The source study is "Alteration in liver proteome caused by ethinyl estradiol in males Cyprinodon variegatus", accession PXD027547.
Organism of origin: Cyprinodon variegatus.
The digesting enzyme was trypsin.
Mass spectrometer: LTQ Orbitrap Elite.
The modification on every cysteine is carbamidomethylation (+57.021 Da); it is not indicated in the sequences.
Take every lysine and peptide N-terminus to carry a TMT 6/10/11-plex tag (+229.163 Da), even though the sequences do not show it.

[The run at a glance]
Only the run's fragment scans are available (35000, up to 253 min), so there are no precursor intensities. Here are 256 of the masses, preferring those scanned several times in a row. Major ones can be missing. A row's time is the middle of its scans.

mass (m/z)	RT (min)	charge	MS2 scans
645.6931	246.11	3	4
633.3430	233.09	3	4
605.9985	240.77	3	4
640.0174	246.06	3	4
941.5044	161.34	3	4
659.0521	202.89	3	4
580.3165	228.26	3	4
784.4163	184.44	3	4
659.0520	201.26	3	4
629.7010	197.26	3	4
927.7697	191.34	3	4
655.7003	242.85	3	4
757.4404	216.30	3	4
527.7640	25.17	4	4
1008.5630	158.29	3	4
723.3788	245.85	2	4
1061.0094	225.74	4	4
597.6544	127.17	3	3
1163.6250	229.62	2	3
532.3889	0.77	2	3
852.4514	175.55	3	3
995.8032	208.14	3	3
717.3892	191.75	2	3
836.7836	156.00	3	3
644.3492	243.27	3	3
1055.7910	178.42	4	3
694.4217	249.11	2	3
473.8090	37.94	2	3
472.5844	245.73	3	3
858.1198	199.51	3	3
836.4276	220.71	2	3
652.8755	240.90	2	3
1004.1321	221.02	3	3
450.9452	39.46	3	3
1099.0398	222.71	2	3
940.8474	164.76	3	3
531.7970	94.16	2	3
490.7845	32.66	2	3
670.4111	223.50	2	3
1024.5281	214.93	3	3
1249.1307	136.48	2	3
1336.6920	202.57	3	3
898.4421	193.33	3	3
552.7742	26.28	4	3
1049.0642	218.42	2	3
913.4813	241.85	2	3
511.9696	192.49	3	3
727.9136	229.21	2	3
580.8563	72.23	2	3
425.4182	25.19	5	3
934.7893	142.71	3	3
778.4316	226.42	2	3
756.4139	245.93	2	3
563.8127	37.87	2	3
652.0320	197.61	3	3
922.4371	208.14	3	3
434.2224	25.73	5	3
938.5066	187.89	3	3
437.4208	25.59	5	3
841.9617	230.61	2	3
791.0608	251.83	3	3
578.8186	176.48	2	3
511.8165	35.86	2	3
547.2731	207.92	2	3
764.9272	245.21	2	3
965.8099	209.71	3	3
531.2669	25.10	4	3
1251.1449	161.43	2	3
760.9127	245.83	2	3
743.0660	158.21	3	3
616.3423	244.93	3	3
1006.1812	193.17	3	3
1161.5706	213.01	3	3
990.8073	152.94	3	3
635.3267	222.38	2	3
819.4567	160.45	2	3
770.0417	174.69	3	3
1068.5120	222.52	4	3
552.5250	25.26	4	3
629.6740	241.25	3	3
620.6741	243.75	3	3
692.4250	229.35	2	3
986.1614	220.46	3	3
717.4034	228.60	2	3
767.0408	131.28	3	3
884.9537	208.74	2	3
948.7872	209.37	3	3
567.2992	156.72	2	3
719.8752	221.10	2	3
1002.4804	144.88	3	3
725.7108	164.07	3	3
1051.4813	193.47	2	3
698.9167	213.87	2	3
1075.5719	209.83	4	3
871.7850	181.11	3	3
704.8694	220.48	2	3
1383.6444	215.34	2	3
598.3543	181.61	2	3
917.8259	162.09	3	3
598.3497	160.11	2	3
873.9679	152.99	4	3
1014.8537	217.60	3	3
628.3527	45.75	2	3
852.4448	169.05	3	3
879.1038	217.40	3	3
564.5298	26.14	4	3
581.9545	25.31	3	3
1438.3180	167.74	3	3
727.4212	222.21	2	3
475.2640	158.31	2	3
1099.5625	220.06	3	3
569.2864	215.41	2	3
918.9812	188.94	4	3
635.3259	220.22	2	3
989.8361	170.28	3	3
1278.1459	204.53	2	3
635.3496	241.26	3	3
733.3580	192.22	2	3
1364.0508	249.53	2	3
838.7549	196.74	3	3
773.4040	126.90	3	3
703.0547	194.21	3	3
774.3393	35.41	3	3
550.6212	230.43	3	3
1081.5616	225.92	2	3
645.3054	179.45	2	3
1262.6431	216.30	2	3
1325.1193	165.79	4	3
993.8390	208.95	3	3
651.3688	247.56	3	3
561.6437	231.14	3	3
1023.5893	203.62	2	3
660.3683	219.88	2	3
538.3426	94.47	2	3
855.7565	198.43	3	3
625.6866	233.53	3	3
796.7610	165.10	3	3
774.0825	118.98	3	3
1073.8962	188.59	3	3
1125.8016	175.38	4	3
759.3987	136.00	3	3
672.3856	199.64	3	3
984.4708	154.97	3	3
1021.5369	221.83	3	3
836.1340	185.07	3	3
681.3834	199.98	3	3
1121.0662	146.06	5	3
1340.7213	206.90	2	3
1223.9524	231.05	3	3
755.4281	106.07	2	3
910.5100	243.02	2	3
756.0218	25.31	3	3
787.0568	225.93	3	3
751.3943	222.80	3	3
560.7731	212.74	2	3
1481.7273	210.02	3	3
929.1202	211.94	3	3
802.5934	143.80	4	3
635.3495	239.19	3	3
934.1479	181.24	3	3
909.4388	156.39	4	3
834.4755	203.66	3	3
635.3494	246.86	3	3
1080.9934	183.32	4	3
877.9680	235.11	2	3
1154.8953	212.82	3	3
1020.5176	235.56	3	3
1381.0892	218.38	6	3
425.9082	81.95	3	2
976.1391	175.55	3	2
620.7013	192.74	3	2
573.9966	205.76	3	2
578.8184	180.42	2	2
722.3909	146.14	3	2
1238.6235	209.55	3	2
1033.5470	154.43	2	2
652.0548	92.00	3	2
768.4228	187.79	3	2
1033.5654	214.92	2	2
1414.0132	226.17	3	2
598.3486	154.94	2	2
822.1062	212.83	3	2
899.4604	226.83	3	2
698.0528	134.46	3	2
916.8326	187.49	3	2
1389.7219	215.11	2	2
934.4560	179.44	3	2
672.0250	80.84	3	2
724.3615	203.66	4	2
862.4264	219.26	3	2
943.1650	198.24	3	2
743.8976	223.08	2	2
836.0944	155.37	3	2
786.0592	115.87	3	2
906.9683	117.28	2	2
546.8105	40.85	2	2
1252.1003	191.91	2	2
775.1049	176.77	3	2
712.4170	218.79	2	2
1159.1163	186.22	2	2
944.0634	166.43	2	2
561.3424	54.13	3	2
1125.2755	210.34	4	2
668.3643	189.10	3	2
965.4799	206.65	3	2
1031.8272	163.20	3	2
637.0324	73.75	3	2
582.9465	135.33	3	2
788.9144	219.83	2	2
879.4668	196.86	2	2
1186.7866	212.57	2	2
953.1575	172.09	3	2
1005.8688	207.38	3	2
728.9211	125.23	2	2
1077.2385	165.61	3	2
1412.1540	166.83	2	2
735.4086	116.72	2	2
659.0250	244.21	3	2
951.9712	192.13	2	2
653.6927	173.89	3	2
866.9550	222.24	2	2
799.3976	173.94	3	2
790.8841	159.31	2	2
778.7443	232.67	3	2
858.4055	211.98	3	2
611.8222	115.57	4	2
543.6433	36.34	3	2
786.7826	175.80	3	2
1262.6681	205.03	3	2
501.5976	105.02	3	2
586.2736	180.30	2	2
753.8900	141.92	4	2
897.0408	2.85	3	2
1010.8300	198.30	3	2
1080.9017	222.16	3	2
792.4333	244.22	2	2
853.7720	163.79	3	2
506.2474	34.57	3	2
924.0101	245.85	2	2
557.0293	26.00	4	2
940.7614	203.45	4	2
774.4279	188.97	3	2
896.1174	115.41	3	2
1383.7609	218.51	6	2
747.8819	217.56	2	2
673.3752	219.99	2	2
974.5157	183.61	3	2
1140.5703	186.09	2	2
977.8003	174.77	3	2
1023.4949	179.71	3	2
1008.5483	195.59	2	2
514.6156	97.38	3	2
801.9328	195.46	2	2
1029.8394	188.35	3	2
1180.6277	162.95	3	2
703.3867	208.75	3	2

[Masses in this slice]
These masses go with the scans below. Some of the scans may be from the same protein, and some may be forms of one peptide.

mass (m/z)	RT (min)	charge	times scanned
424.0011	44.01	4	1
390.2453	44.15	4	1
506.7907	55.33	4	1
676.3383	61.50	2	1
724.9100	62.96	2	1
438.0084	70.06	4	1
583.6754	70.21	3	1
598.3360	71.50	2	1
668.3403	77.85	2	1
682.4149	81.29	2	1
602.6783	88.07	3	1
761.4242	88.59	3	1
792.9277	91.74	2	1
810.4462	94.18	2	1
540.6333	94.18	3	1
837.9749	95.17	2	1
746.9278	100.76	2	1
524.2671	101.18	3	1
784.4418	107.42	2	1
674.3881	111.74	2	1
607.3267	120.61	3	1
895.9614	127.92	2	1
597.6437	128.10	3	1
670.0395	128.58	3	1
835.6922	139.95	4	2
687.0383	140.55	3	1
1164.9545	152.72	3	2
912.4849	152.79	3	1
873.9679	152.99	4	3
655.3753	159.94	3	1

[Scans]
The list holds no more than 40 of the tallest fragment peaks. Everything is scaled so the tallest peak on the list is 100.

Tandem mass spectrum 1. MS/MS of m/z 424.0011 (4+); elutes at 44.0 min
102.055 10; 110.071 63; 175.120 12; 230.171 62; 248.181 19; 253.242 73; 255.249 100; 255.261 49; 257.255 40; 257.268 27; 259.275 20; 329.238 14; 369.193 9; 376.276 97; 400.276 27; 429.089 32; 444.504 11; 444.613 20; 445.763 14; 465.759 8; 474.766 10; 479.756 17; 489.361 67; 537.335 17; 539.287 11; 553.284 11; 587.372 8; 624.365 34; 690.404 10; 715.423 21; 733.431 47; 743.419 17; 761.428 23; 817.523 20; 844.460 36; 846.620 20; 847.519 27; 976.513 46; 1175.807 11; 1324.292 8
Peptide call: VAHSHTNEVIK
Match confidence: firm
From: aromatase (A0A3Q2D765)
Ions assigned: 102.055 is E immonium, 110.071 is H immonium, 230.171 is tag ion, 329.238 is b1, 369.193 is b8(3+), 376.276 is y1, 400.276 is b2, 479.756 is b7-H2O(2+), 489.361 is y2, 537.335 is b3, 553.284 is b8(2+), 624.365 is b4, 733.431 is a5, 743.419 is b5-H2O, 761.428 is b5, 844.460 is b6-H2O, 976.513 is b7

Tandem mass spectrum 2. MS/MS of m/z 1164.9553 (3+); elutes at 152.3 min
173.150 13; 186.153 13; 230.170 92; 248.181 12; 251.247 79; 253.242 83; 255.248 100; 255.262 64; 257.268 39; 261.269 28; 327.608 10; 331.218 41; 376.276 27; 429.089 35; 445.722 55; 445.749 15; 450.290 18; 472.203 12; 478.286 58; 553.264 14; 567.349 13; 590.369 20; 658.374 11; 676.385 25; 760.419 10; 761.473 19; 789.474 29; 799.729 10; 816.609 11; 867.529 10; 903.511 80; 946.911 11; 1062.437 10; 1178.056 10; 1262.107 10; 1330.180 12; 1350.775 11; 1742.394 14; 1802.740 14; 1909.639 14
Peptide call: TFPTINPSTGEVICQVAEADKADVDK
Match confidence: good
From: aldehyde dehydrogenase (NAD(+)) (A0A3Q2D3U8)
Ions assigned: 230.170 is tag ion, 331.218 is b1, 376.276 is y1, 450.290 is a2, 472.203 is internal PSTGE, 478.286 is b2, 567.349 is y6(2+), 590.369 is y3, 658.374 is b4-H2O, 676.385 is b4, 760.419 is y10(2+), 761.473 is a5, 789.474 is b5, 903.511 is b6

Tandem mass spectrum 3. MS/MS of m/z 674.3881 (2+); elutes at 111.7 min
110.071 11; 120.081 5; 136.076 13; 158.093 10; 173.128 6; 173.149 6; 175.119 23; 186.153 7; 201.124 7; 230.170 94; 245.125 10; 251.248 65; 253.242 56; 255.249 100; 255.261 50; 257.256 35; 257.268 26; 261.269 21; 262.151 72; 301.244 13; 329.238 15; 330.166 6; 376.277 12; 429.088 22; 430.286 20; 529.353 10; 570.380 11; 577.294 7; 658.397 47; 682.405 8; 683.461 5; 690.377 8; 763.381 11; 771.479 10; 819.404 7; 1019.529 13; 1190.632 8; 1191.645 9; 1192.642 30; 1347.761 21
Peptide call: VTVEILSDSR
Match confidence: firm
From: Signal recognition particle subunit SRP68 (A0A3Q2D2H6)
Ions assigned: 158.093 is y1-NH3, 175.119 is y1, 230.170 is tag ion, 245.125 is y2-NH3, 262.151 is y2, 301.244 is a1, 329.238 is b1, 330.166 is internal TVE, 430.286 is b2, 529.353 is b3, 577.294 is y5, 658.397 is b4, 690.377 is y6, 771.479 is b5, 1019.529 is y9, 1347.761 is p

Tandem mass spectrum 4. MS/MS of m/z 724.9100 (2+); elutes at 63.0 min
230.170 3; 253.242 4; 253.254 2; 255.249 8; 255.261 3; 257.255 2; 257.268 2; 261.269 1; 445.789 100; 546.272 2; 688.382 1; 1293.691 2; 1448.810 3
Peptide call: GSGDGLAGTQK
Match confidence: tentative
From: APOBEC1 complementation factor (A0A3Q2CSH6), if the peptide is right
Ions assigned: 230.170 is tag ion, 546.272 is b4, 1448.810 is p

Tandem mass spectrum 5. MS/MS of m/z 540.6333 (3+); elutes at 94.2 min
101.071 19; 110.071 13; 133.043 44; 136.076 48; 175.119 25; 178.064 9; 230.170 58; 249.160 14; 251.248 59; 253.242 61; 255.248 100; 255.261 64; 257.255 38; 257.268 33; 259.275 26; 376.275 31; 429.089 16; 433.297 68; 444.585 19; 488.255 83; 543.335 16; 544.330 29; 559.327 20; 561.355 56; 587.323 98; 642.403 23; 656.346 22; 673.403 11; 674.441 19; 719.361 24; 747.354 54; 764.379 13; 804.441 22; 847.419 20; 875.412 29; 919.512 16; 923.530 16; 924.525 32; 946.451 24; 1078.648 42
Peptide call: EEVCQALQGK
Match confidence: firm
From: aromatase (A0A3Q2D765)
Ions assigned: 101.071 is Q immonium, 133.043 is C(cam) immonium, 230.170 is tag ion, 376.275 is y1, 433.297 is y2, 488.255 is b2, 544.330 is y3-NH3, 559.327 is a3, 561.355 is y3, 587.323 is b3, 674.441 is y4, 719.361 is a4, 747.354 is b4, 847.419 is a5, 875.412 is b5, 946.451 is b6

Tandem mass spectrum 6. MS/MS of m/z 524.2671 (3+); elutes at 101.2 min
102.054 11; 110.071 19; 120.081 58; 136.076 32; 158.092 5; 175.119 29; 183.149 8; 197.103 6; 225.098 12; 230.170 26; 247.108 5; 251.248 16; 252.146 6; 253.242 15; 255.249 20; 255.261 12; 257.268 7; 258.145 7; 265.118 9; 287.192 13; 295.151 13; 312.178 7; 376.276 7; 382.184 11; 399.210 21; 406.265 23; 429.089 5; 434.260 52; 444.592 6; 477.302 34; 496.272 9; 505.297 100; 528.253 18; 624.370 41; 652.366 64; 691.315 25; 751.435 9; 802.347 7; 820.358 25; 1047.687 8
Peptide call: GFAFVEYESHR
Match confidence: firm
From: APOBEC1 complementation factor (A0A3Q2CSH6)
Ions assigned: 102.054 is E immonium, 110.071 is H immonium, 120.081 is F immonium, 136.076 is Y immonium, 158.092 is y1-NH3, 175.119 is y1, 197.103 is internal SH-CO, 225.098 is internal SH, 230.170 is tag ion, 287.192 is b1, 295.151 is y2-NH3, 312.178 is y2, 382.184 is y3-NH3, 399.210 is y3, 406.265 is a2, 434.260 is b2, 477.302 is a3, 505.297 is b3, 528.253 is y4, 624.370 is a4, 652.366 is b4, 691.315 is y5, 751.435 is b5, 802.347 is y6-H2O, 820.358 is y6

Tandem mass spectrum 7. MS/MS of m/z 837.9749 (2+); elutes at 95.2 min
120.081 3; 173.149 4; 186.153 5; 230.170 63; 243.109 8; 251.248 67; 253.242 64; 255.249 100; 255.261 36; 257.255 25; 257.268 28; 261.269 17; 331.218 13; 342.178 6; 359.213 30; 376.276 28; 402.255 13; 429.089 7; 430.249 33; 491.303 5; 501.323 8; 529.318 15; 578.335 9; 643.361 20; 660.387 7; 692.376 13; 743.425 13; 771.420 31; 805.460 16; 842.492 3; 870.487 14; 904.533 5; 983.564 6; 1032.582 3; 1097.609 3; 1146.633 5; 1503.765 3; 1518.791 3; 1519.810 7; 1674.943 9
Peptide call: EAVNQVLNSDK
Match confidence: firm
From: Receptor expression-enhancing protein (A0A3Q2EC91)
Ions assigned: 230.170 is tag ion, 331.218 is a1, 342.178 is internal VNQ, 359.213 is b1, 376.276 is y1, 402.255 is a2, 430.249 is b2, 491.303 is y2, 501.323 is a3, 529.318 is b3, 578.335 is y3, 643.361 is b4, 692.376 is y4, 743.425 is a5, 771.420 is b5, 805.460 is y5, 842.492 is a6, 870.487 is b6, 904.533 is y6, 983.564 is b7, 1032.582 is y7, 1097.609 is b8, 1146.633 is y8, 1674.943 is p

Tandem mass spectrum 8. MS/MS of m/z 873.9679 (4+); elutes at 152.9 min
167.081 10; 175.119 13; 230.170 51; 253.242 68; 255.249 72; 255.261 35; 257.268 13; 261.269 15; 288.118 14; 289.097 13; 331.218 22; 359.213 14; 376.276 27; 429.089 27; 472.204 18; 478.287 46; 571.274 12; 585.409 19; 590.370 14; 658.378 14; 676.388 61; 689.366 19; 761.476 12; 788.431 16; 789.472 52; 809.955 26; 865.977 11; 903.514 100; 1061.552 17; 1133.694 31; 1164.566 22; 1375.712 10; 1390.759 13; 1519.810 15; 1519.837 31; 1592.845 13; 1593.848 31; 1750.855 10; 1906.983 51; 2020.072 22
Same neutral mass as scan 2, at another charge. The peaks in common include that scan's b1, b2, b4, b5, b6, y1 and y3.
Peptide call: TFPTINPSTGEVICQVAEADKADVDK
Match confidence: good
From: aldehyde dehydrogenase (NAD(+)) (A0A3Q2D3U8)
Ions assigned: 230.170 is tag ion, 288.118 is internal TGE, 289.097 is internal CQ, 331.218 is b1, 376.276 is y1, 472.204 is internal PSTGE, 478.287 is b2, 571.274 is internal PSTGEV, 590.370 is y3, 658.378 is b4-H2O, 676.388 is b4, 761.476 is a5, 789.472 is b5, 809.955 is y11(2+), 903.514 is b6, 1133.694 is y6, 1519.837 is y10, 1906.983 is y13, 2020.072 is y14

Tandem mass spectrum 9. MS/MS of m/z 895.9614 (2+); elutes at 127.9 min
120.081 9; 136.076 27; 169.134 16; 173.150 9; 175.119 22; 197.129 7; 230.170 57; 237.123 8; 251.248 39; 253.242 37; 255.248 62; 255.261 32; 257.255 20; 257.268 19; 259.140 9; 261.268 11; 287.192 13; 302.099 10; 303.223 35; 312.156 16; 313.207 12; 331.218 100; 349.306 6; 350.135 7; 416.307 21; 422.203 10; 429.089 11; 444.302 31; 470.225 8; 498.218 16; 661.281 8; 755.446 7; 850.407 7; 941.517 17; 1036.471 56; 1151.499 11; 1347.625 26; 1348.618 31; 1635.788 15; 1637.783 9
Peptide call: TIPVDGEYFTYTR
Match confidence: firm
From: aldehyde dehydrogenase (NAD(+)) (A0A3Q2D3U8)
Ions assigned: 120.081 is F immonium, 136.076 is Y immonium, 169.134 is internal PV-CO, 175.119 is y1, 197.129 is internal PV, 230.170 is tag ion, 259.140 is y2-NH3, 302.099 is internal DGE, 303.223 is a1, 312.156 is internal PVD, 331.218 is b1, 350.135 is internal GEY, 416.307 is a2, 422.203 is y3-NH3, 444.302 is b2, 498.218 is internal PVDGE, 661.281 is internal PVDGEY, 755.446 is b5, 850.407 is y6, 941.517 is b7, 1036.471 is y8, 1151.499 is y9, 1347.625 is y11, 1348.618 is y11 isotope

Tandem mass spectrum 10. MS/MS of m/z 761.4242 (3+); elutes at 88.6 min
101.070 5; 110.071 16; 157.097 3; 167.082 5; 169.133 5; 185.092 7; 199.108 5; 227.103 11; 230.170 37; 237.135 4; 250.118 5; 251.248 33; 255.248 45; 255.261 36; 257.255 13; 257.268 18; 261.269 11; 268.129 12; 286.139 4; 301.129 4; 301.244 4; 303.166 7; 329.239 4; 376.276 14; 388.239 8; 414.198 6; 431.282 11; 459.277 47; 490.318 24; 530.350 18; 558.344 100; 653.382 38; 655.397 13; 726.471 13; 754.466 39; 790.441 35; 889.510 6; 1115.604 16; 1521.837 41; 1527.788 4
Peptide call: GTAVPVPSTQPEVHYNK
Match confidence: firm
From: aldehyde dehydrogenase (NAD(+)) (A0A3Q2D3U8)
Ions assigned: 101.070 is Q immonium, 110.071 is H immonium, 157.097 is internal PS-CO, 167.082 is internal PS-H2O, 185.092 is internal PS, 199.108 is internal PE-CO, 227.103 is internal PE, 230.170 is tag ion, 237.135 is internal VH, 268.129 is internal PST-H2O, 286.139 is internal PST, 301.129 is internal HY, 376.276 is y1, 388.239 is b2, 414.198 is internal PSTQ, 431.282 is a3, 459.277 is b3, 490.318 is y2, 530.350 is a4, 558.344 is b4, 653.382 is y3, 655.397 is b5, 726.471 is a6, 754.466 is b6, 790.441 is y4, 889.510 is y5, 1115.604 is y7

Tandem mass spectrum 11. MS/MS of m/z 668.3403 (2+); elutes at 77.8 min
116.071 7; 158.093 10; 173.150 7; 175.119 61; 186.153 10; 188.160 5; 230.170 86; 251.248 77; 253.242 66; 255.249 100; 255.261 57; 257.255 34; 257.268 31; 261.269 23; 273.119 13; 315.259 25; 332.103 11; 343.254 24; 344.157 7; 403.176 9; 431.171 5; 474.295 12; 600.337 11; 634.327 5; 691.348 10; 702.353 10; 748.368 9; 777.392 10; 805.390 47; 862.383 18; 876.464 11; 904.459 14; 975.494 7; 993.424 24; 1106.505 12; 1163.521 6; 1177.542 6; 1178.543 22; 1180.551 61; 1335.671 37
Peptide call: LMCGGGVAADR
Match confidence: firm
From: aldehyde dehydrogenase (NAD(+)) (A0A3Q2D3U8)
Ions assigned: 158.093 is y1-NH3, 175.119 is y1, 230.170 is tag ion, 273.119 is y2-NH3, 315.259 is a1, 332.103 is internal CGGG, 343.254 is b1, 344.157 is y3-NH3, 474.295 is b2, 634.327 is b3, 691.348 is b4, 702.353 is y8, 748.368 is b5, 777.392 is a6, 805.390 is b6, 862.383 is y9, 876.464 is a7, 904.459 is b7, 975.494 is b8, 993.424 is y10, 1335.671 is p

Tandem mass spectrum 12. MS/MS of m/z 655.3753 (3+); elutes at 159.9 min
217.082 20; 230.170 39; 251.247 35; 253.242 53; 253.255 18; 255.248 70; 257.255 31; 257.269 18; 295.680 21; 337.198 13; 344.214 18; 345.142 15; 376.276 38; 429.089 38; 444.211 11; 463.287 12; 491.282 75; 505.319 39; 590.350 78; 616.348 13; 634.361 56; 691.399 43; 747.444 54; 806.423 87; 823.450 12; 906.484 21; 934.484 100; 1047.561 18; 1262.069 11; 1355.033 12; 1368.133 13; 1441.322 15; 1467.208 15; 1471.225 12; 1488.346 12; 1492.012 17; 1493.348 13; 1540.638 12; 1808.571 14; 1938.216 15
Peptide call: NFVTDQLAVLEEK
Match confidence: firm
From: Receptor expression-enhancing protein (A0A3Q2EC91)
Ions assigned: 217.082 is internal TD, 230.170 is tag ion, 344.214 is b1, 345.142 is internal TDQ, 376.276 is y1, 444.211 is internal VTDQ, 463.287 is a2, 491.282 is b2, 505.319 is y2, 590.350 is b3, 616.348 is y3-H2O, 634.361 is y3, 691.399 is b4, 747.444 is y4, 806.423 is b5, 906.484 is a6, 934.484 is b6, 1047.561 is b7

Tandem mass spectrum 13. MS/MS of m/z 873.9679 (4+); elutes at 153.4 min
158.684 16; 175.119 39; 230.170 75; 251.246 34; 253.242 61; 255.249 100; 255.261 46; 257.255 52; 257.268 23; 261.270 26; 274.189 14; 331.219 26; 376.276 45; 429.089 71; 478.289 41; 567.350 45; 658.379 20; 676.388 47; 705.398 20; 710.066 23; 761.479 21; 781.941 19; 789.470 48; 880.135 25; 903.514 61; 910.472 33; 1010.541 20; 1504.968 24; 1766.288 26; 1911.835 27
The same precursor as scan 8. Recurring here: scan 8's b1, b2, b4, b5, b6 and y1.
Peptide call: TFPTINPSTGEVICQVAEADKADVDK
Match confidence: good
From: aldehyde dehydrogenase (NAD(+)) (A0A3Q2D3U8)
Ions assigned: 230.170 is tag ion, 331.219 is b1, 376.276 is y1, 478.289 is b2, 567.350 is y6(2+), 658.379 is b4-H2O, 676.388 is b4, 705.398 is y4, 761.479 is a5, 789.470 is b5, 903.514 is b6, 1010.541 is y14(2+)

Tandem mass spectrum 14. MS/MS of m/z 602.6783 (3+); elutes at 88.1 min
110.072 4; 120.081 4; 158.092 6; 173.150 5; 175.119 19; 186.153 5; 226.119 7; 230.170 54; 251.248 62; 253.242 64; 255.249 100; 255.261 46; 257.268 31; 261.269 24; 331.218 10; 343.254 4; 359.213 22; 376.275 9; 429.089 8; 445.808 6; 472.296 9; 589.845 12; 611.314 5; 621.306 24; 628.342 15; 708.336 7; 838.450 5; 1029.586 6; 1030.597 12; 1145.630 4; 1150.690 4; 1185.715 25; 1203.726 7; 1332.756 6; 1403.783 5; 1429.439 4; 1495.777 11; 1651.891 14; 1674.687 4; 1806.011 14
Peptide call: EFN(+0.98)SLKPGAVER
Match confidence: firm
From: APOBEC1 complementation factor (A0A3Q2CSH6)
Ions assigned: 120.081 is F immonium, 158.092 is y1-NH3, 175.119 is y1, 226.119 is internal PGA, 230.170 is tag ion, 331.218 is a1, 359.213 is b1, 589.845 is b6(2+), 611.314 is y6-NH3, 621.306 is b3, 628.342 is y6, 708.336 is b4, 1185.715 is y9, 1332.756 is b8, 1403.783 is b9, 1806.011 is p

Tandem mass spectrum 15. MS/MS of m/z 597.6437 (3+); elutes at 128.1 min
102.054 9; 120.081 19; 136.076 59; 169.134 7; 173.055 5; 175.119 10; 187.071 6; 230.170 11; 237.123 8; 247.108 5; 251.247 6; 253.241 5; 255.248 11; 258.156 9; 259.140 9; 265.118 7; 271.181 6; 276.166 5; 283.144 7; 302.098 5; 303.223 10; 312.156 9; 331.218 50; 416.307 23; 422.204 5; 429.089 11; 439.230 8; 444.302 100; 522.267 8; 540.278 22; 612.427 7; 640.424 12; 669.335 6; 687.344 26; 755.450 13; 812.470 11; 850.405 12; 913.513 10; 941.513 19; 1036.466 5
Same neutral mass as scan 9, in a different charge state and at about the same time. Recurring here: that scan's b1, b2, b5, b7, y1, y6 and y8.
Peptide call: TIPVDGEYFTYTR
Match confidence: firm
From: aldehyde dehydrogenase (NAD(+)) (A0A3Q2D3U8)
Ions assigned: 102.054 is E immonium, 120.081 is F immonium, 136.076 is Y immonium, 173.055 is internal DG, 175.119 is y1, 187.071 is internal GE, 230.170 is tag ion, 237.123 is internal TY-CO, 247.108 is internal TY-H2O, 258.156 is y2-H2O, 259.140 is y2-NH3, 265.118 is internal TY, 276.166 is y2, 302.098 is internal DGE, 303.223 is a1, 312.156 is internal PVD, 331.218 is b1, 416.307 is a2, 422.204 is y3-NH3, 439.230 is y3, 444.302 is b2, 522.267 is y4-H2O, 540.278 is y4, 612.427 is a4, 640.424 is b4, 669.335 is y5-H2O, 687.344 is y5, 755.450 is b5, 812.470 is b6, 850.405 is y6, 913.513 is a7, 941.513 is b7, 1036.466 is y8

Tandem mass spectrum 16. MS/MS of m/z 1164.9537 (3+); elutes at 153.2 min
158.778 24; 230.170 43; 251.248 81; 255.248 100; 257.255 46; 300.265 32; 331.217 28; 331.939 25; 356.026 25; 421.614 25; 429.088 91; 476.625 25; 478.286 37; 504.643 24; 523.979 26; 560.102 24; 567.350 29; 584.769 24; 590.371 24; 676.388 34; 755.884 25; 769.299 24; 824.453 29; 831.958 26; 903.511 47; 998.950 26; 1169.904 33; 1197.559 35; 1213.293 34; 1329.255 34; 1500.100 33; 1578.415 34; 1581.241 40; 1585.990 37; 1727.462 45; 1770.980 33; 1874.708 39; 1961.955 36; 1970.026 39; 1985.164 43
Same neutral mass as scan 8, at another charge and at about the same time. Recurring here: that scan's b1, b2, b4, b6 and y3.
Peptide call: TFPTINPSTGEVICQVAEADKADVDK
Match confidence: tentative
From: aldehyde dehydrogenase (NAD(+)) (A0A3Q2D3U8), if the peptide is right
Ions assigned: 230.170 is tag ion, 331.217 is b1, 478.286 is b2, 567.350 is y6(2+), 590.371 is y3, 676.388 is b4, 903.511 is b6

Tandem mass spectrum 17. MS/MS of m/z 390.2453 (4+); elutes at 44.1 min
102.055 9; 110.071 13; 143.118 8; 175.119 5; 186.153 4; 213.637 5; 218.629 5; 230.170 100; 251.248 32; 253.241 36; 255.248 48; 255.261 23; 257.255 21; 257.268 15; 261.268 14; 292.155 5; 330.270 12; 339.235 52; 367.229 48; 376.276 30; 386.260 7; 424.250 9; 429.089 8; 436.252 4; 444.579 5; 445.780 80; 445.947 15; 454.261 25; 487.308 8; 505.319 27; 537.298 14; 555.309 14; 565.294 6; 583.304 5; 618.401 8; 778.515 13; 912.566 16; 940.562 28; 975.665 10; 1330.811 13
Peptide call: HSEKLEK
Match confidence: firm
From: Signal recognition particle subunit SRP68 (A0A3Q2D2H6)
Ions assigned: 102.055 is E immonium, 110.071 is H immonium, 218.629 is b2-H2O(2+), 230.170 is tag ion, 292.155 is b3(2+), 339.235 is a1, 367.229 is b1, 376.276 is y1, 436.252 is b2-H2O, 454.261 is b2, 487.308 is y2-H2O, 505.319 is y2, 555.309 is a3, 565.294 is b3-H2O, 583.304 is b3, 618.401 is y3, 912.566 is a4, 940.562 is b4, 975.665 is y4

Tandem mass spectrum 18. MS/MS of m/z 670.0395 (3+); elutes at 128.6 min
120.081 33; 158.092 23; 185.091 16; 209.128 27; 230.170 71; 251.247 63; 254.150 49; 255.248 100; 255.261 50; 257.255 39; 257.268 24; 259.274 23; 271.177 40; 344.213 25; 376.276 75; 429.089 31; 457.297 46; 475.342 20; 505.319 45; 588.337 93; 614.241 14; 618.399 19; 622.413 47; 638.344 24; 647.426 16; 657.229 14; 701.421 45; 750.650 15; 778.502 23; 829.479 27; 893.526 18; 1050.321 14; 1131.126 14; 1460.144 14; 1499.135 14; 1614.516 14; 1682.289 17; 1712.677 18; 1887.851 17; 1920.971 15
Peptide call: NLMLQTTEETIEK
Match confidence: firm
From: APOBEC1 complementation factor (A0A3Q2CSH6)
Ions assigned: 230.170 is tag ion, 344.213 is b1, 376.276 is y1, 457.297 is b2, 505.319 is y2, 588.337 is b3, 618.399 is y3, 701.421 is b4, 829.479 is b5

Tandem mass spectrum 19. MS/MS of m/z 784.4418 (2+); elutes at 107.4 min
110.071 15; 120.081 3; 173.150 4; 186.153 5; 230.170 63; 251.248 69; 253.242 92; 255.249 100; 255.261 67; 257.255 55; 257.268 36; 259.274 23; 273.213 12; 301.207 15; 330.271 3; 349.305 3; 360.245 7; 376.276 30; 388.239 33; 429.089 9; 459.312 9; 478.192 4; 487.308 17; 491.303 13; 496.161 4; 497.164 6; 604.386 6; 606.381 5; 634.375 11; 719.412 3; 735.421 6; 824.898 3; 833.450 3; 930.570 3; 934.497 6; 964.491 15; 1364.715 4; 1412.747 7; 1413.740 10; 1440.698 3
Peptide call: ASVFTNDIDK
Match confidence: firm
From: aldehyde dehydrogenase (NAD(+)) (A0A3Q2D3U8)
Ions assigned: 120.081 is F immonium, 230.170 is tag ion, 273.213 is a1, 301.207 is b1, 360.245 is a2, 376.276 is y1, 388.239 is b2, 459.312 is a3, 478.192 is internal FTND, 487.308 is b3, 491.303 is y2, 604.386 is y3, 606.381 is a4, 634.375 is b4, 719.412 is y4, 735.421 is b5, 833.450 is y5, 934.497 is y6, 964.491 is b7

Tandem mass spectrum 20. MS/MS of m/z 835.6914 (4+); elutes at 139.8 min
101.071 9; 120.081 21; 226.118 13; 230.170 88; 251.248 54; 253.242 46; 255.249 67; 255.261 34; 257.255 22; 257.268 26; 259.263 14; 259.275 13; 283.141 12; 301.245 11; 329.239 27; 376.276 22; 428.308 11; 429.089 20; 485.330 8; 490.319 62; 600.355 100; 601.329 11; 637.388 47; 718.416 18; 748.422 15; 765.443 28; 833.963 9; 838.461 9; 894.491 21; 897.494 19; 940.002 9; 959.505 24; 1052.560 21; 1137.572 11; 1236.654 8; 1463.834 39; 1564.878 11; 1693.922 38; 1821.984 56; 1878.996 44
Peptide call: VVGDPFDFKTEQGPQVDQEQFNK
Match confidence: firm
From: aldehyde dehydrogenase (NAD(+)) (A0A3Q2D3U8)
Ions assigned: 101.071 is Q immonium, 120.081 is F immonium, 226.118 is internal PQ, 230.170 is tag ion, 283.141 is internal QGP, 301.245 is a1, 329.239 is b1, 376.276 is y1, 428.308 is b2, 485.330 is b3, 490.319 is y2, 600.355 is b4, 637.388 is y3, 748.422 is y4-NH3, 765.443 is y4, 838.461 is b11-H2O(2+), 894.491 is y5, 940.002 is b13(2+), 959.505 is b7, 1052.560 is b15(2+), 1137.572 is y7, 1236.654 is y8, 1463.834 is b9, 1564.878 is b10, 1693.922 is b11, 1821.984 is b12, 1878.996 is b13

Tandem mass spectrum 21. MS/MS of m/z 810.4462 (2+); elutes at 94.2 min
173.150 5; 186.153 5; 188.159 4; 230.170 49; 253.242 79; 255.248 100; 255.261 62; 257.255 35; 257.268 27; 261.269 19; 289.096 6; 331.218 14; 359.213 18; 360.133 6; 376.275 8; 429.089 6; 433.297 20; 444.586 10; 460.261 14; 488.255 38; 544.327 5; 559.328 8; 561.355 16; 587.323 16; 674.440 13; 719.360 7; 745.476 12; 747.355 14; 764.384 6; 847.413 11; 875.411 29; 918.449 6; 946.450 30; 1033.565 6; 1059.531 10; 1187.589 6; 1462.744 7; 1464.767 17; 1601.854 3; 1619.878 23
The same neutral mass as scan 5, at another charge and at about the same time. Shared peaks include scan 5's b3, b4, b5, b6, y1, y2, y3 and y4.
Peptide call: EEVCQALQGK
Match confidence: firm
From: aromatase (A0A3Q2D765)
Ions assigned: 230.170 is tag ion, 331.218 is a1, 359.213 is b1, 360.133 is internal CQA, 376.275 is y1, 433.297 is y2, 460.261 is a2, 488.255 is b2, 544.327 is y3-NH3, 559.328 is a3, 561.355 is y3, 587.323 is b3, 674.440 is y4, 719.360 is a4, 745.476 is y5, 747.355 is b4, 847.413 is a5, 875.411 is b5, 918.449 is a6, 946.450 is b6, 1033.565 is y7, 1059.531 is b7, 1187.589 is b8, 1619.878 is p

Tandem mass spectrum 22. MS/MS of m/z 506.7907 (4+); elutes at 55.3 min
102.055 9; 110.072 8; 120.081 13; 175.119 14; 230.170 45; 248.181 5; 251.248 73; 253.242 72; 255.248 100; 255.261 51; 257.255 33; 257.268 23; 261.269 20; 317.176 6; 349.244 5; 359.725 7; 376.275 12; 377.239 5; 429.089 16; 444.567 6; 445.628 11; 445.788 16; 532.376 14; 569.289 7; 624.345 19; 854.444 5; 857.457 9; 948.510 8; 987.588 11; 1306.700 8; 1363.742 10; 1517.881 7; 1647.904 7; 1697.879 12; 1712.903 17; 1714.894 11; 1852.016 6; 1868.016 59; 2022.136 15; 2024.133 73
Peptide call: FQEEGKEGEKR
Match confidence: fair
From: Arp2/3 complex 34 kDa subunit (A0A3Q2DNW0), if the peptide is right
Ions assigned: 102.055 is E immonium, 120.081 is F immonium, 175.119 is y1, 230.170 is tag ion, 349.244 is a1, 359.725 is y4(2+), 377.239 is b1, 532.376 is y2, 1306.700 is b7, 1647.904 is y10, 2024.133 is p

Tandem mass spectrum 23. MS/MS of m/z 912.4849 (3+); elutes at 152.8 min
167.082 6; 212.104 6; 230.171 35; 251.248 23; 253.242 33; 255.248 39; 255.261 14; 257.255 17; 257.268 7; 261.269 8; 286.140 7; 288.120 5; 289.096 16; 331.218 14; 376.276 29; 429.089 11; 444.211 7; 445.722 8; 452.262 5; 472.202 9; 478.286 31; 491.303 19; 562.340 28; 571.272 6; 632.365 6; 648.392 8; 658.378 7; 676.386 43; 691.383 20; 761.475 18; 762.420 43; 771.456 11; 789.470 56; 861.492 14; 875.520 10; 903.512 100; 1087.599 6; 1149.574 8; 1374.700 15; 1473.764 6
Compared with scan 8, the neutral mass is about 757.41 Da lighter. Recurring here: that scan's b1, b2, b4, b5, b6 and y1. Moved by the same mass: that scan's y10 to 762.420 (y5 here), y13 to 1149.574 (y8 here).
Peptide call: TFPTINPSTGEVICQVAEADK
Match confidence: firm
From: aldehyde dehydrogenase (NAD(+)) (A0A3Q2D3U8)
Ions assigned: 212.104 is internal NP, 230.171 is tag ion, 286.140 is internal PST, 288.120 is internal TGE, 289.096 is internal CQ, 331.218 is b1, 376.276 is y1, 472.202 is internal PSTGE, 478.286 is b2, 491.303 is y2, 562.340 is y3, 571.272 is internal PSTGEV, 648.392 is a4, 658.378 is b4-H2O, 676.386 is b4, 691.383 is y4, 761.475 is a5, 762.420 is y5, 771.456 is b5-H2O, 789.470 is b5, 861.492 is y6, 875.520 is a6, 903.512 is b6, 1087.599 is b8, 1149.574 is y8, 1374.700 is b11

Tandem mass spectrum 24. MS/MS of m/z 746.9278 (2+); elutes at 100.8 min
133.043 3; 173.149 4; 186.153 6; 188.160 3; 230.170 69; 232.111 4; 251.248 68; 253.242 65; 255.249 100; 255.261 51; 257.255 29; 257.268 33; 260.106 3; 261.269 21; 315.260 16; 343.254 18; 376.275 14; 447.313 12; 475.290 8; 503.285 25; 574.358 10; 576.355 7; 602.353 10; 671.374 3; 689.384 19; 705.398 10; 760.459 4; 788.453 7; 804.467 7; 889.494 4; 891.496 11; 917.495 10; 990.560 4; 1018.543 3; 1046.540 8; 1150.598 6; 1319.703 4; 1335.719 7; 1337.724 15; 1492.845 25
Peptide call: LCVSVEEAK
Match confidence: firm
From: APOBEC1 complementation factor (A0A3Q2CSH6)
Ions assigned: 133.043 is C(cam) immonium, 230.170 is tag ion, 315.260 is a1, 343.254 is b1, 376.275 is y1, 447.313 is y2, 475.290 is a2, 503.285 is b2, 574.358 is a3, 576.355 is y3, 602.353 is b3, 671.374 is b4-H2O, 689.384 is b4, 705.398 is y4, 760.459 is a5, 788.453 is b5, 804.467 is y5, 891.496 is y6, 917.495 is b6, 990.560 is y7, 1018.543 is a7, 1046.540 is b7, 1150.598 is y8, 1492.845 is p

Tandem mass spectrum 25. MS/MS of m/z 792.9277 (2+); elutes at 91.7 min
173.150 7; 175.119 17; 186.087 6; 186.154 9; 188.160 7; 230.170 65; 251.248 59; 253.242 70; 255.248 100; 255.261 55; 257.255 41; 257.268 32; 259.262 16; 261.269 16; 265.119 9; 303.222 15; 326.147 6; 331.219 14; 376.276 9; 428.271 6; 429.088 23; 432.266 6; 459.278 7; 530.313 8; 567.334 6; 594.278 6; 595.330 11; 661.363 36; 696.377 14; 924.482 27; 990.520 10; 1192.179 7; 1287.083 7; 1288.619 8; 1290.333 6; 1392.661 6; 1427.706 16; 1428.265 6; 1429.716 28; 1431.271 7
Peptide call: TTYTLDVTTGQR
Match confidence: firm
From: Synaptotagmin binding, cytoplasmic RNA interacting protein (A0A3Q2E3C2)
Ions assigned: 175.119 is y1, 230.170 is tag ion, 303.222 is a1, 331.219 is b1, 432.266 is b2, 567.334 is a3, 595.330 is b3, 661.363 is y6, 696.377 is b4, 924.482 is b6, 990.520 is y9

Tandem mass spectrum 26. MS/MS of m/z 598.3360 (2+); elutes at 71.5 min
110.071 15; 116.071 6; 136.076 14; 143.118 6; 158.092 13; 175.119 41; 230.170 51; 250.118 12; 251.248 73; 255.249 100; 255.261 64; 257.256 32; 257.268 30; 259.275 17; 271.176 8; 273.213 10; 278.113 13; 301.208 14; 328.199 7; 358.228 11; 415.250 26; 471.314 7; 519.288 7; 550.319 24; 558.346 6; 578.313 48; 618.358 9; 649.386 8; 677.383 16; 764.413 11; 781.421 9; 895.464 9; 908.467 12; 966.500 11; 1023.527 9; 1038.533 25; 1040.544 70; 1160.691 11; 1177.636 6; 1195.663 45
Peptide call: ANYVSSGLR
Match confidence: firm
From: aldehyde dehydrogenase (NAD(+)) (A0A3Q2D3U8)
Ions assigned: 136.076 is Y immonium, 158.092 is y1-NH3, 175.119 is y1, 230.170 is tag ion, 271.176 is y2-NH3, 273.213 is a1, 301.208 is b1, 328.199 is y3-NH3, 415.250 is b2, 519.288 is y5, 550.319 is a3, 578.313 is b3, 618.358 is y6, 649.386 is a4, 677.383 is b4, 764.413 is b5, 781.421 is y7, 895.464 is y8, 908.467 is b7, 1195.663 is p

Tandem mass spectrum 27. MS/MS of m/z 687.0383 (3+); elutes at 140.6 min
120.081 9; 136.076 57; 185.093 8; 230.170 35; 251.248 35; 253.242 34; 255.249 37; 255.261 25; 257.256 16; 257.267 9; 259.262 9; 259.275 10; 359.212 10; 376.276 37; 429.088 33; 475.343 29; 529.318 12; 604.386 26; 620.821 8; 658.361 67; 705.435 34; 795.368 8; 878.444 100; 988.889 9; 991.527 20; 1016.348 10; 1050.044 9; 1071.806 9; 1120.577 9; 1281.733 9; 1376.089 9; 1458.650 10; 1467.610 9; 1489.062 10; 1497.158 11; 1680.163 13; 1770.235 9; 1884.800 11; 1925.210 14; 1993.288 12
Peptide call: ELGEYGLEAYTEVK
Match confidence: firm
From: aldehyde dehydrogenase (NAD(+)) (A0A3Q2D3U8)
Ions assigned: 136.076 is Y immonium, 230.170 is tag ion, 359.212 is b1, 376.276 is y1, 475.343 is y2, 529.318 is b3, 604.386 is y3, 658.361 is b4, 705.435 is y4, 878.444 is b6, 991.527 is b7, 1120.577 is b8

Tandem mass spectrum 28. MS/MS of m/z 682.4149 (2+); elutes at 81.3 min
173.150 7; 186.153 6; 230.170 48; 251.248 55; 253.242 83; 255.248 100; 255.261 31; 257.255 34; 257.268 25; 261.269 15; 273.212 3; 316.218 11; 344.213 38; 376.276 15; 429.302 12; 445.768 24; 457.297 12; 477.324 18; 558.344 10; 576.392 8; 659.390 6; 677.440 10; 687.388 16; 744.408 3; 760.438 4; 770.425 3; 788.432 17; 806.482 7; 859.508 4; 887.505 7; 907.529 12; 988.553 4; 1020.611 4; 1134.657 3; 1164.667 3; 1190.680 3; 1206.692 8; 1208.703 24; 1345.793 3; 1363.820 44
Peptide call: NITETVTK
Match confidence: firm
From: Receptor expression-enhancing protein (A0A3Q2EC91)
Ions assigned: 230.170 is tag ion, 316.218 is a1, 344.213 is b1, 376.276 is y1, 429.302 is a2, 457.297 is b2, 477.324 is y2, 558.344 is b3, 576.392 is y3, 659.390 is a4, 677.440 is y4, 687.388 is b4, 760.438 is a5, 770.425 is b5-H2O, 788.432 is b5, 806.482 is y5, 859.508 is a6, 887.505 is b6, 907.529 is y6, 988.553 is b7, 1020.611 is y7, 1363.820 is p

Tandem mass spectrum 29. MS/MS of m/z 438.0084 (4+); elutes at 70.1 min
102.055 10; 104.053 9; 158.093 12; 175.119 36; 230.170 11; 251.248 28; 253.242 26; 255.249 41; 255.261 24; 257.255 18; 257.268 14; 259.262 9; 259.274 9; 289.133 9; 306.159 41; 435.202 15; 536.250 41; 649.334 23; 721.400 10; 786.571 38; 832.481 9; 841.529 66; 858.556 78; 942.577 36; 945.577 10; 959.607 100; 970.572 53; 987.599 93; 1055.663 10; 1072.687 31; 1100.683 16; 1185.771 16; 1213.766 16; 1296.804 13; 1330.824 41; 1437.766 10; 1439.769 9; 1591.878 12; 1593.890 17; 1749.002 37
Peptide call: KRDEILTEMR
Match confidence: firm
From: APOBEC1 complementation factor (A0A3Q2CSH6)
Ions assigned: 102.055 is E immonium, 104.053 is M immonium, 158.093 is y1-NH3, 175.119 is y1, 230.170 is tag ion, 289.133 is y2-NH3, 306.159 is y2, 435.202 is y3, 536.250 is y4, 649.334 is y5, 841.529 is b3-NH3, 858.556 is b3, 959.607 is a4, 970.572 is b4-NH3, 987.599 is b4, 1072.687 is a5, 1100.683 is b5, 1185.771 is a6, 1213.766 is b6, 1296.804 is b7-H2O, 1749.002 is p

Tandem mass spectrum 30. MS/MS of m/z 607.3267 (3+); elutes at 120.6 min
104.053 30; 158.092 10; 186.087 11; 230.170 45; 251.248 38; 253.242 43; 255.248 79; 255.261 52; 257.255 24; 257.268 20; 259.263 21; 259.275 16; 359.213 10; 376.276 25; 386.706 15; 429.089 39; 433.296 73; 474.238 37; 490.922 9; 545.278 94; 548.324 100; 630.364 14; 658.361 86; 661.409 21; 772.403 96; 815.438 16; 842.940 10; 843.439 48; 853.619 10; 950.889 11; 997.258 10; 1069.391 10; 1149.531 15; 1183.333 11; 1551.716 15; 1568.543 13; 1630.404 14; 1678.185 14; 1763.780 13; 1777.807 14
Peptide call: EDAINAMNALN(+0.98)GK
Match confidence: good
From: APOBEC1 complementation factor (A0A3Q2CSH6)
Ions assigned: 104.053 is M immonium, 158.092 is internal NA-CO, 186.087 is internal NA, 230.170 is tag ion, 359.213 is b1, 376.276 is y1, 433.296 is y2, 474.238 is b2, 545.278 is b3, 548.324 is y3, 630.364 is a4, 658.361 is b4, 661.409 is y4, 772.403 is b5, 843.439 is b6

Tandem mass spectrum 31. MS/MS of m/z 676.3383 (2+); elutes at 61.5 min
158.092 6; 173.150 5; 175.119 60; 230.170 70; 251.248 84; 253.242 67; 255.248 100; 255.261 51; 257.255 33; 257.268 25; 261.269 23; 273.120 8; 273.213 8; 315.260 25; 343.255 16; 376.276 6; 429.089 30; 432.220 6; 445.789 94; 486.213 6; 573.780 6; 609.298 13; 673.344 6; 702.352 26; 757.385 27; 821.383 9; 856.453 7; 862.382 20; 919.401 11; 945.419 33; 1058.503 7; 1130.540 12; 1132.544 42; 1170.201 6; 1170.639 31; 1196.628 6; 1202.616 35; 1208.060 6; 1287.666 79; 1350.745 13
Relative to scan 11, this peptide measures about 16.00 Da heavier. The peaks in common include scan 11's b1, y1, y8 and y9. Shifted by that mass: that scan's b6 to 821.383.
Peptide call: LM(+15.99)CGGGVAADR
Match confidence: firm
From: aldehyde dehydrogenase (NAD(+)) (A0A3Q2D3U8)
Ions assigned: 158.092 is y1-NH3, 175.119 is y1, 230.170 is tag ion, 273.120 is y2-NH3, 315.260 is a1, 343.255 is b1, 432.220 is y4, 702.352 is y8, 757.385 is b6-CH4SO, 821.383 is b6, 856.453 is b7-CH4SO, 862.382 is y9, 945.419 is y10-CH4SO

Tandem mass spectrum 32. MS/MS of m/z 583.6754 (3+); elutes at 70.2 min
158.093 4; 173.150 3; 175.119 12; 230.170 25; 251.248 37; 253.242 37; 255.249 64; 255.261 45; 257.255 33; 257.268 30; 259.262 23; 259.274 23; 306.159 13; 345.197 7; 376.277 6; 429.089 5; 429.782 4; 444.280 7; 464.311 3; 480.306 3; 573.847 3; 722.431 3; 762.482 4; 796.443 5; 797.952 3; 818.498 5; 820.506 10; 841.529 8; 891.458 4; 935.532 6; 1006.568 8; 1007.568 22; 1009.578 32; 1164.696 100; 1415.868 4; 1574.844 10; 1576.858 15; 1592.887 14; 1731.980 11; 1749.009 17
Peptide call: KRDEILTEMR
Match confidence: good
From: APOBEC1 complementation factor (A0A3Q2CSH6)
Ions assigned: 158.093 is y1-NH3, 175.119 is y1, 230.170 is tag ion, 306.159 is y2, 429.782 is b3(2+), 722.431 is b8(2+), 841.529 is b3-NH3, 891.458 is y7, 1749.009 is p

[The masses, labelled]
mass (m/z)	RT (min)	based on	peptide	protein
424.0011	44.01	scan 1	VAHSHTNEVIK	aromatase (A0A3Q2D765)
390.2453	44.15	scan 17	HSEKLEK	Signal recognition particle subunit SRP68 (A0A3Q2D2H6)
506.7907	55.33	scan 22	FQEEGKEGEKR (uncertain)	Arp2/3 complex 34 kDa subunit (A0A3Q2DNW0), if the peptide is right
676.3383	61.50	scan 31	LM(+15.99)CGGGVAADR	aldehyde dehydrogenase (NAD(+)) (A0A3Q2D3U8)
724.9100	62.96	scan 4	GSGDGLAGTQK (uncertain)	APOBEC1 complementation factor (A0A3Q2CSH6), if the peptide is right
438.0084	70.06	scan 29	KRDEILTEMR	APOBEC1 complementation factor (A0A3Q2CSH6)
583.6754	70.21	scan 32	KRDEILTEMR	APOBEC1 complementation factor (A0A3Q2CSH6)
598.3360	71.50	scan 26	ANYVSSGLR	aldehyde dehydrogenase (NAD(+)) (A0A3Q2D3U8)
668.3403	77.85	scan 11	LMCGGGVAADR	aldehyde dehydrogenase (NAD(+)) (A0A3Q2D3U8)
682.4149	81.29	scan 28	NITETVTK	Receptor expression-enhancing protein (A0A3Q2EC91)
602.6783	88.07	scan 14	EFN(+0.98)SLKPGAVER	APOBEC1 complementation factor (A0A3Q2CSH6)
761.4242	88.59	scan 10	GTAVPVPSTQPEVHYNK	aldehyde dehydrogenase (NAD(+)) (A0A3Q2D3U8)
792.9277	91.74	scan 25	TTYTLDVTTGQR	Synaptotagmin binding, cytoplasmic RNA interacting protein (A0A3Q2E3C2)
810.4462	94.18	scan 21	EEVCQALQGK	aromatase (A0A3Q2D765)
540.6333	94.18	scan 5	EEVCQALQGK	aromatase (A0A3Q2D765)
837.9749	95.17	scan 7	EAVNQVLNSDK	Receptor expression-enhancing protein (A0A3Q2EC91)
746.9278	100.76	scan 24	LCVSVEEAK	APOBEC1 complementation factor (A0A3Q2CSH6)
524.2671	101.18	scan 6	GFAFVEYESHR	APOBEC1 complementation factor (A0A3Q2CSH6)
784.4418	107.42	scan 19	ASVFTNDIDK	aldehyde dehydrogenase (NAD(+)) (A0A3Q2D3U8)
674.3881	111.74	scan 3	VTVEILSDSR	Signal recognition particle subunit SRP68 (A0A3Q2D2H6)
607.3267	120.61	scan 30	EDAINAMNALN(+0.98)GK	APOBEC1 complementation factor (A0A3Q2CSH6)
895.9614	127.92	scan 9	TIPVDGEYFTYTR	aldehyde dehydrogenase (NAD(+)) (A0A3Q2D3U8)
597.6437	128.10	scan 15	TIPVDGEYFTYTR	aldehyde dehydrogenase (NAD(+)) (A0A3Q2D3U8)
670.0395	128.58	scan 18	NLMLQTTEETIEK	APOBEC1 complementation factor (A0A3Q2CSH6)
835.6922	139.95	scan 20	VVGDPFDFKTEQGPQVDQEQFNK	aldehyde dehydrogenase (NAD(+)) (A0A3Q2D3U8)
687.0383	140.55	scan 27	ELGEYGLEAYTEVK	aldehyde dehydrogenase (NAD(+)) (A0A3Q2D3U8)
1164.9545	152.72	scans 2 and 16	TFPTINPSTGEVICQVAEADKADVDK	aldehyde dehydrogenase (NAD(+)) (A0A3Q2D3U8)
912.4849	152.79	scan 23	TFPTINPSTGEVICQVAEADK	aldehyde dehydrogenase (NAD(+)) (A0A3Q2D3U8)
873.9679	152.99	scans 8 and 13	TFPTINPSTGEVICQVAEADKADVDK	aldehyde dehydrogenase (NAD(+)) (A0A3Q2D3U8)
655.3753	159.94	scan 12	NFVTDQLAVLEEK	Receptor expression-enhancing protein (A0A3Q2EC91)

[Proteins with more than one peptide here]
- Scans 1, 5 and 21: 2 peptides of aromatase (A0A3Q2D765). These scans cover residues 258-268 and 349-358 of its 515 residues.
- Scans 2, 8, 9, 10, 11, 13, 15, 19, 20, 23, 26, 27 and 31: 9 peptides of aldehyde dehydrogenase (NAD(+)) (A0A3Q2D3U8). These scans cover residues 22-38, 53-78, 160-172, 347-369, 384-394, 446-464 and 493-506 of its 517 residues. Scan 16 may belong here too.
- Scans 3 and 17: 2 peptides of Signal recognition particle subunit SRP68 (A0A3Q2D2H6). These scans cover residues 81-90 and 133-139 of its 567 residues.
- Scans 6, 14, 18, 24, 29, 30 and 32: 6 peptides of APOBEC1 complementation factor (A0A3Q2CSH6). These scans cover residues 149-158, 181-191, 238-262, 278-290 and 512-520 of its 602 residues. Scan 4 may belong here too.
- Scans 7, 12 and 28: 3 peptides of Receptor expression-enhancing protein (A0A3Q2EC91). These scans cover residues 16-28 and 164-182 of its 184 residues.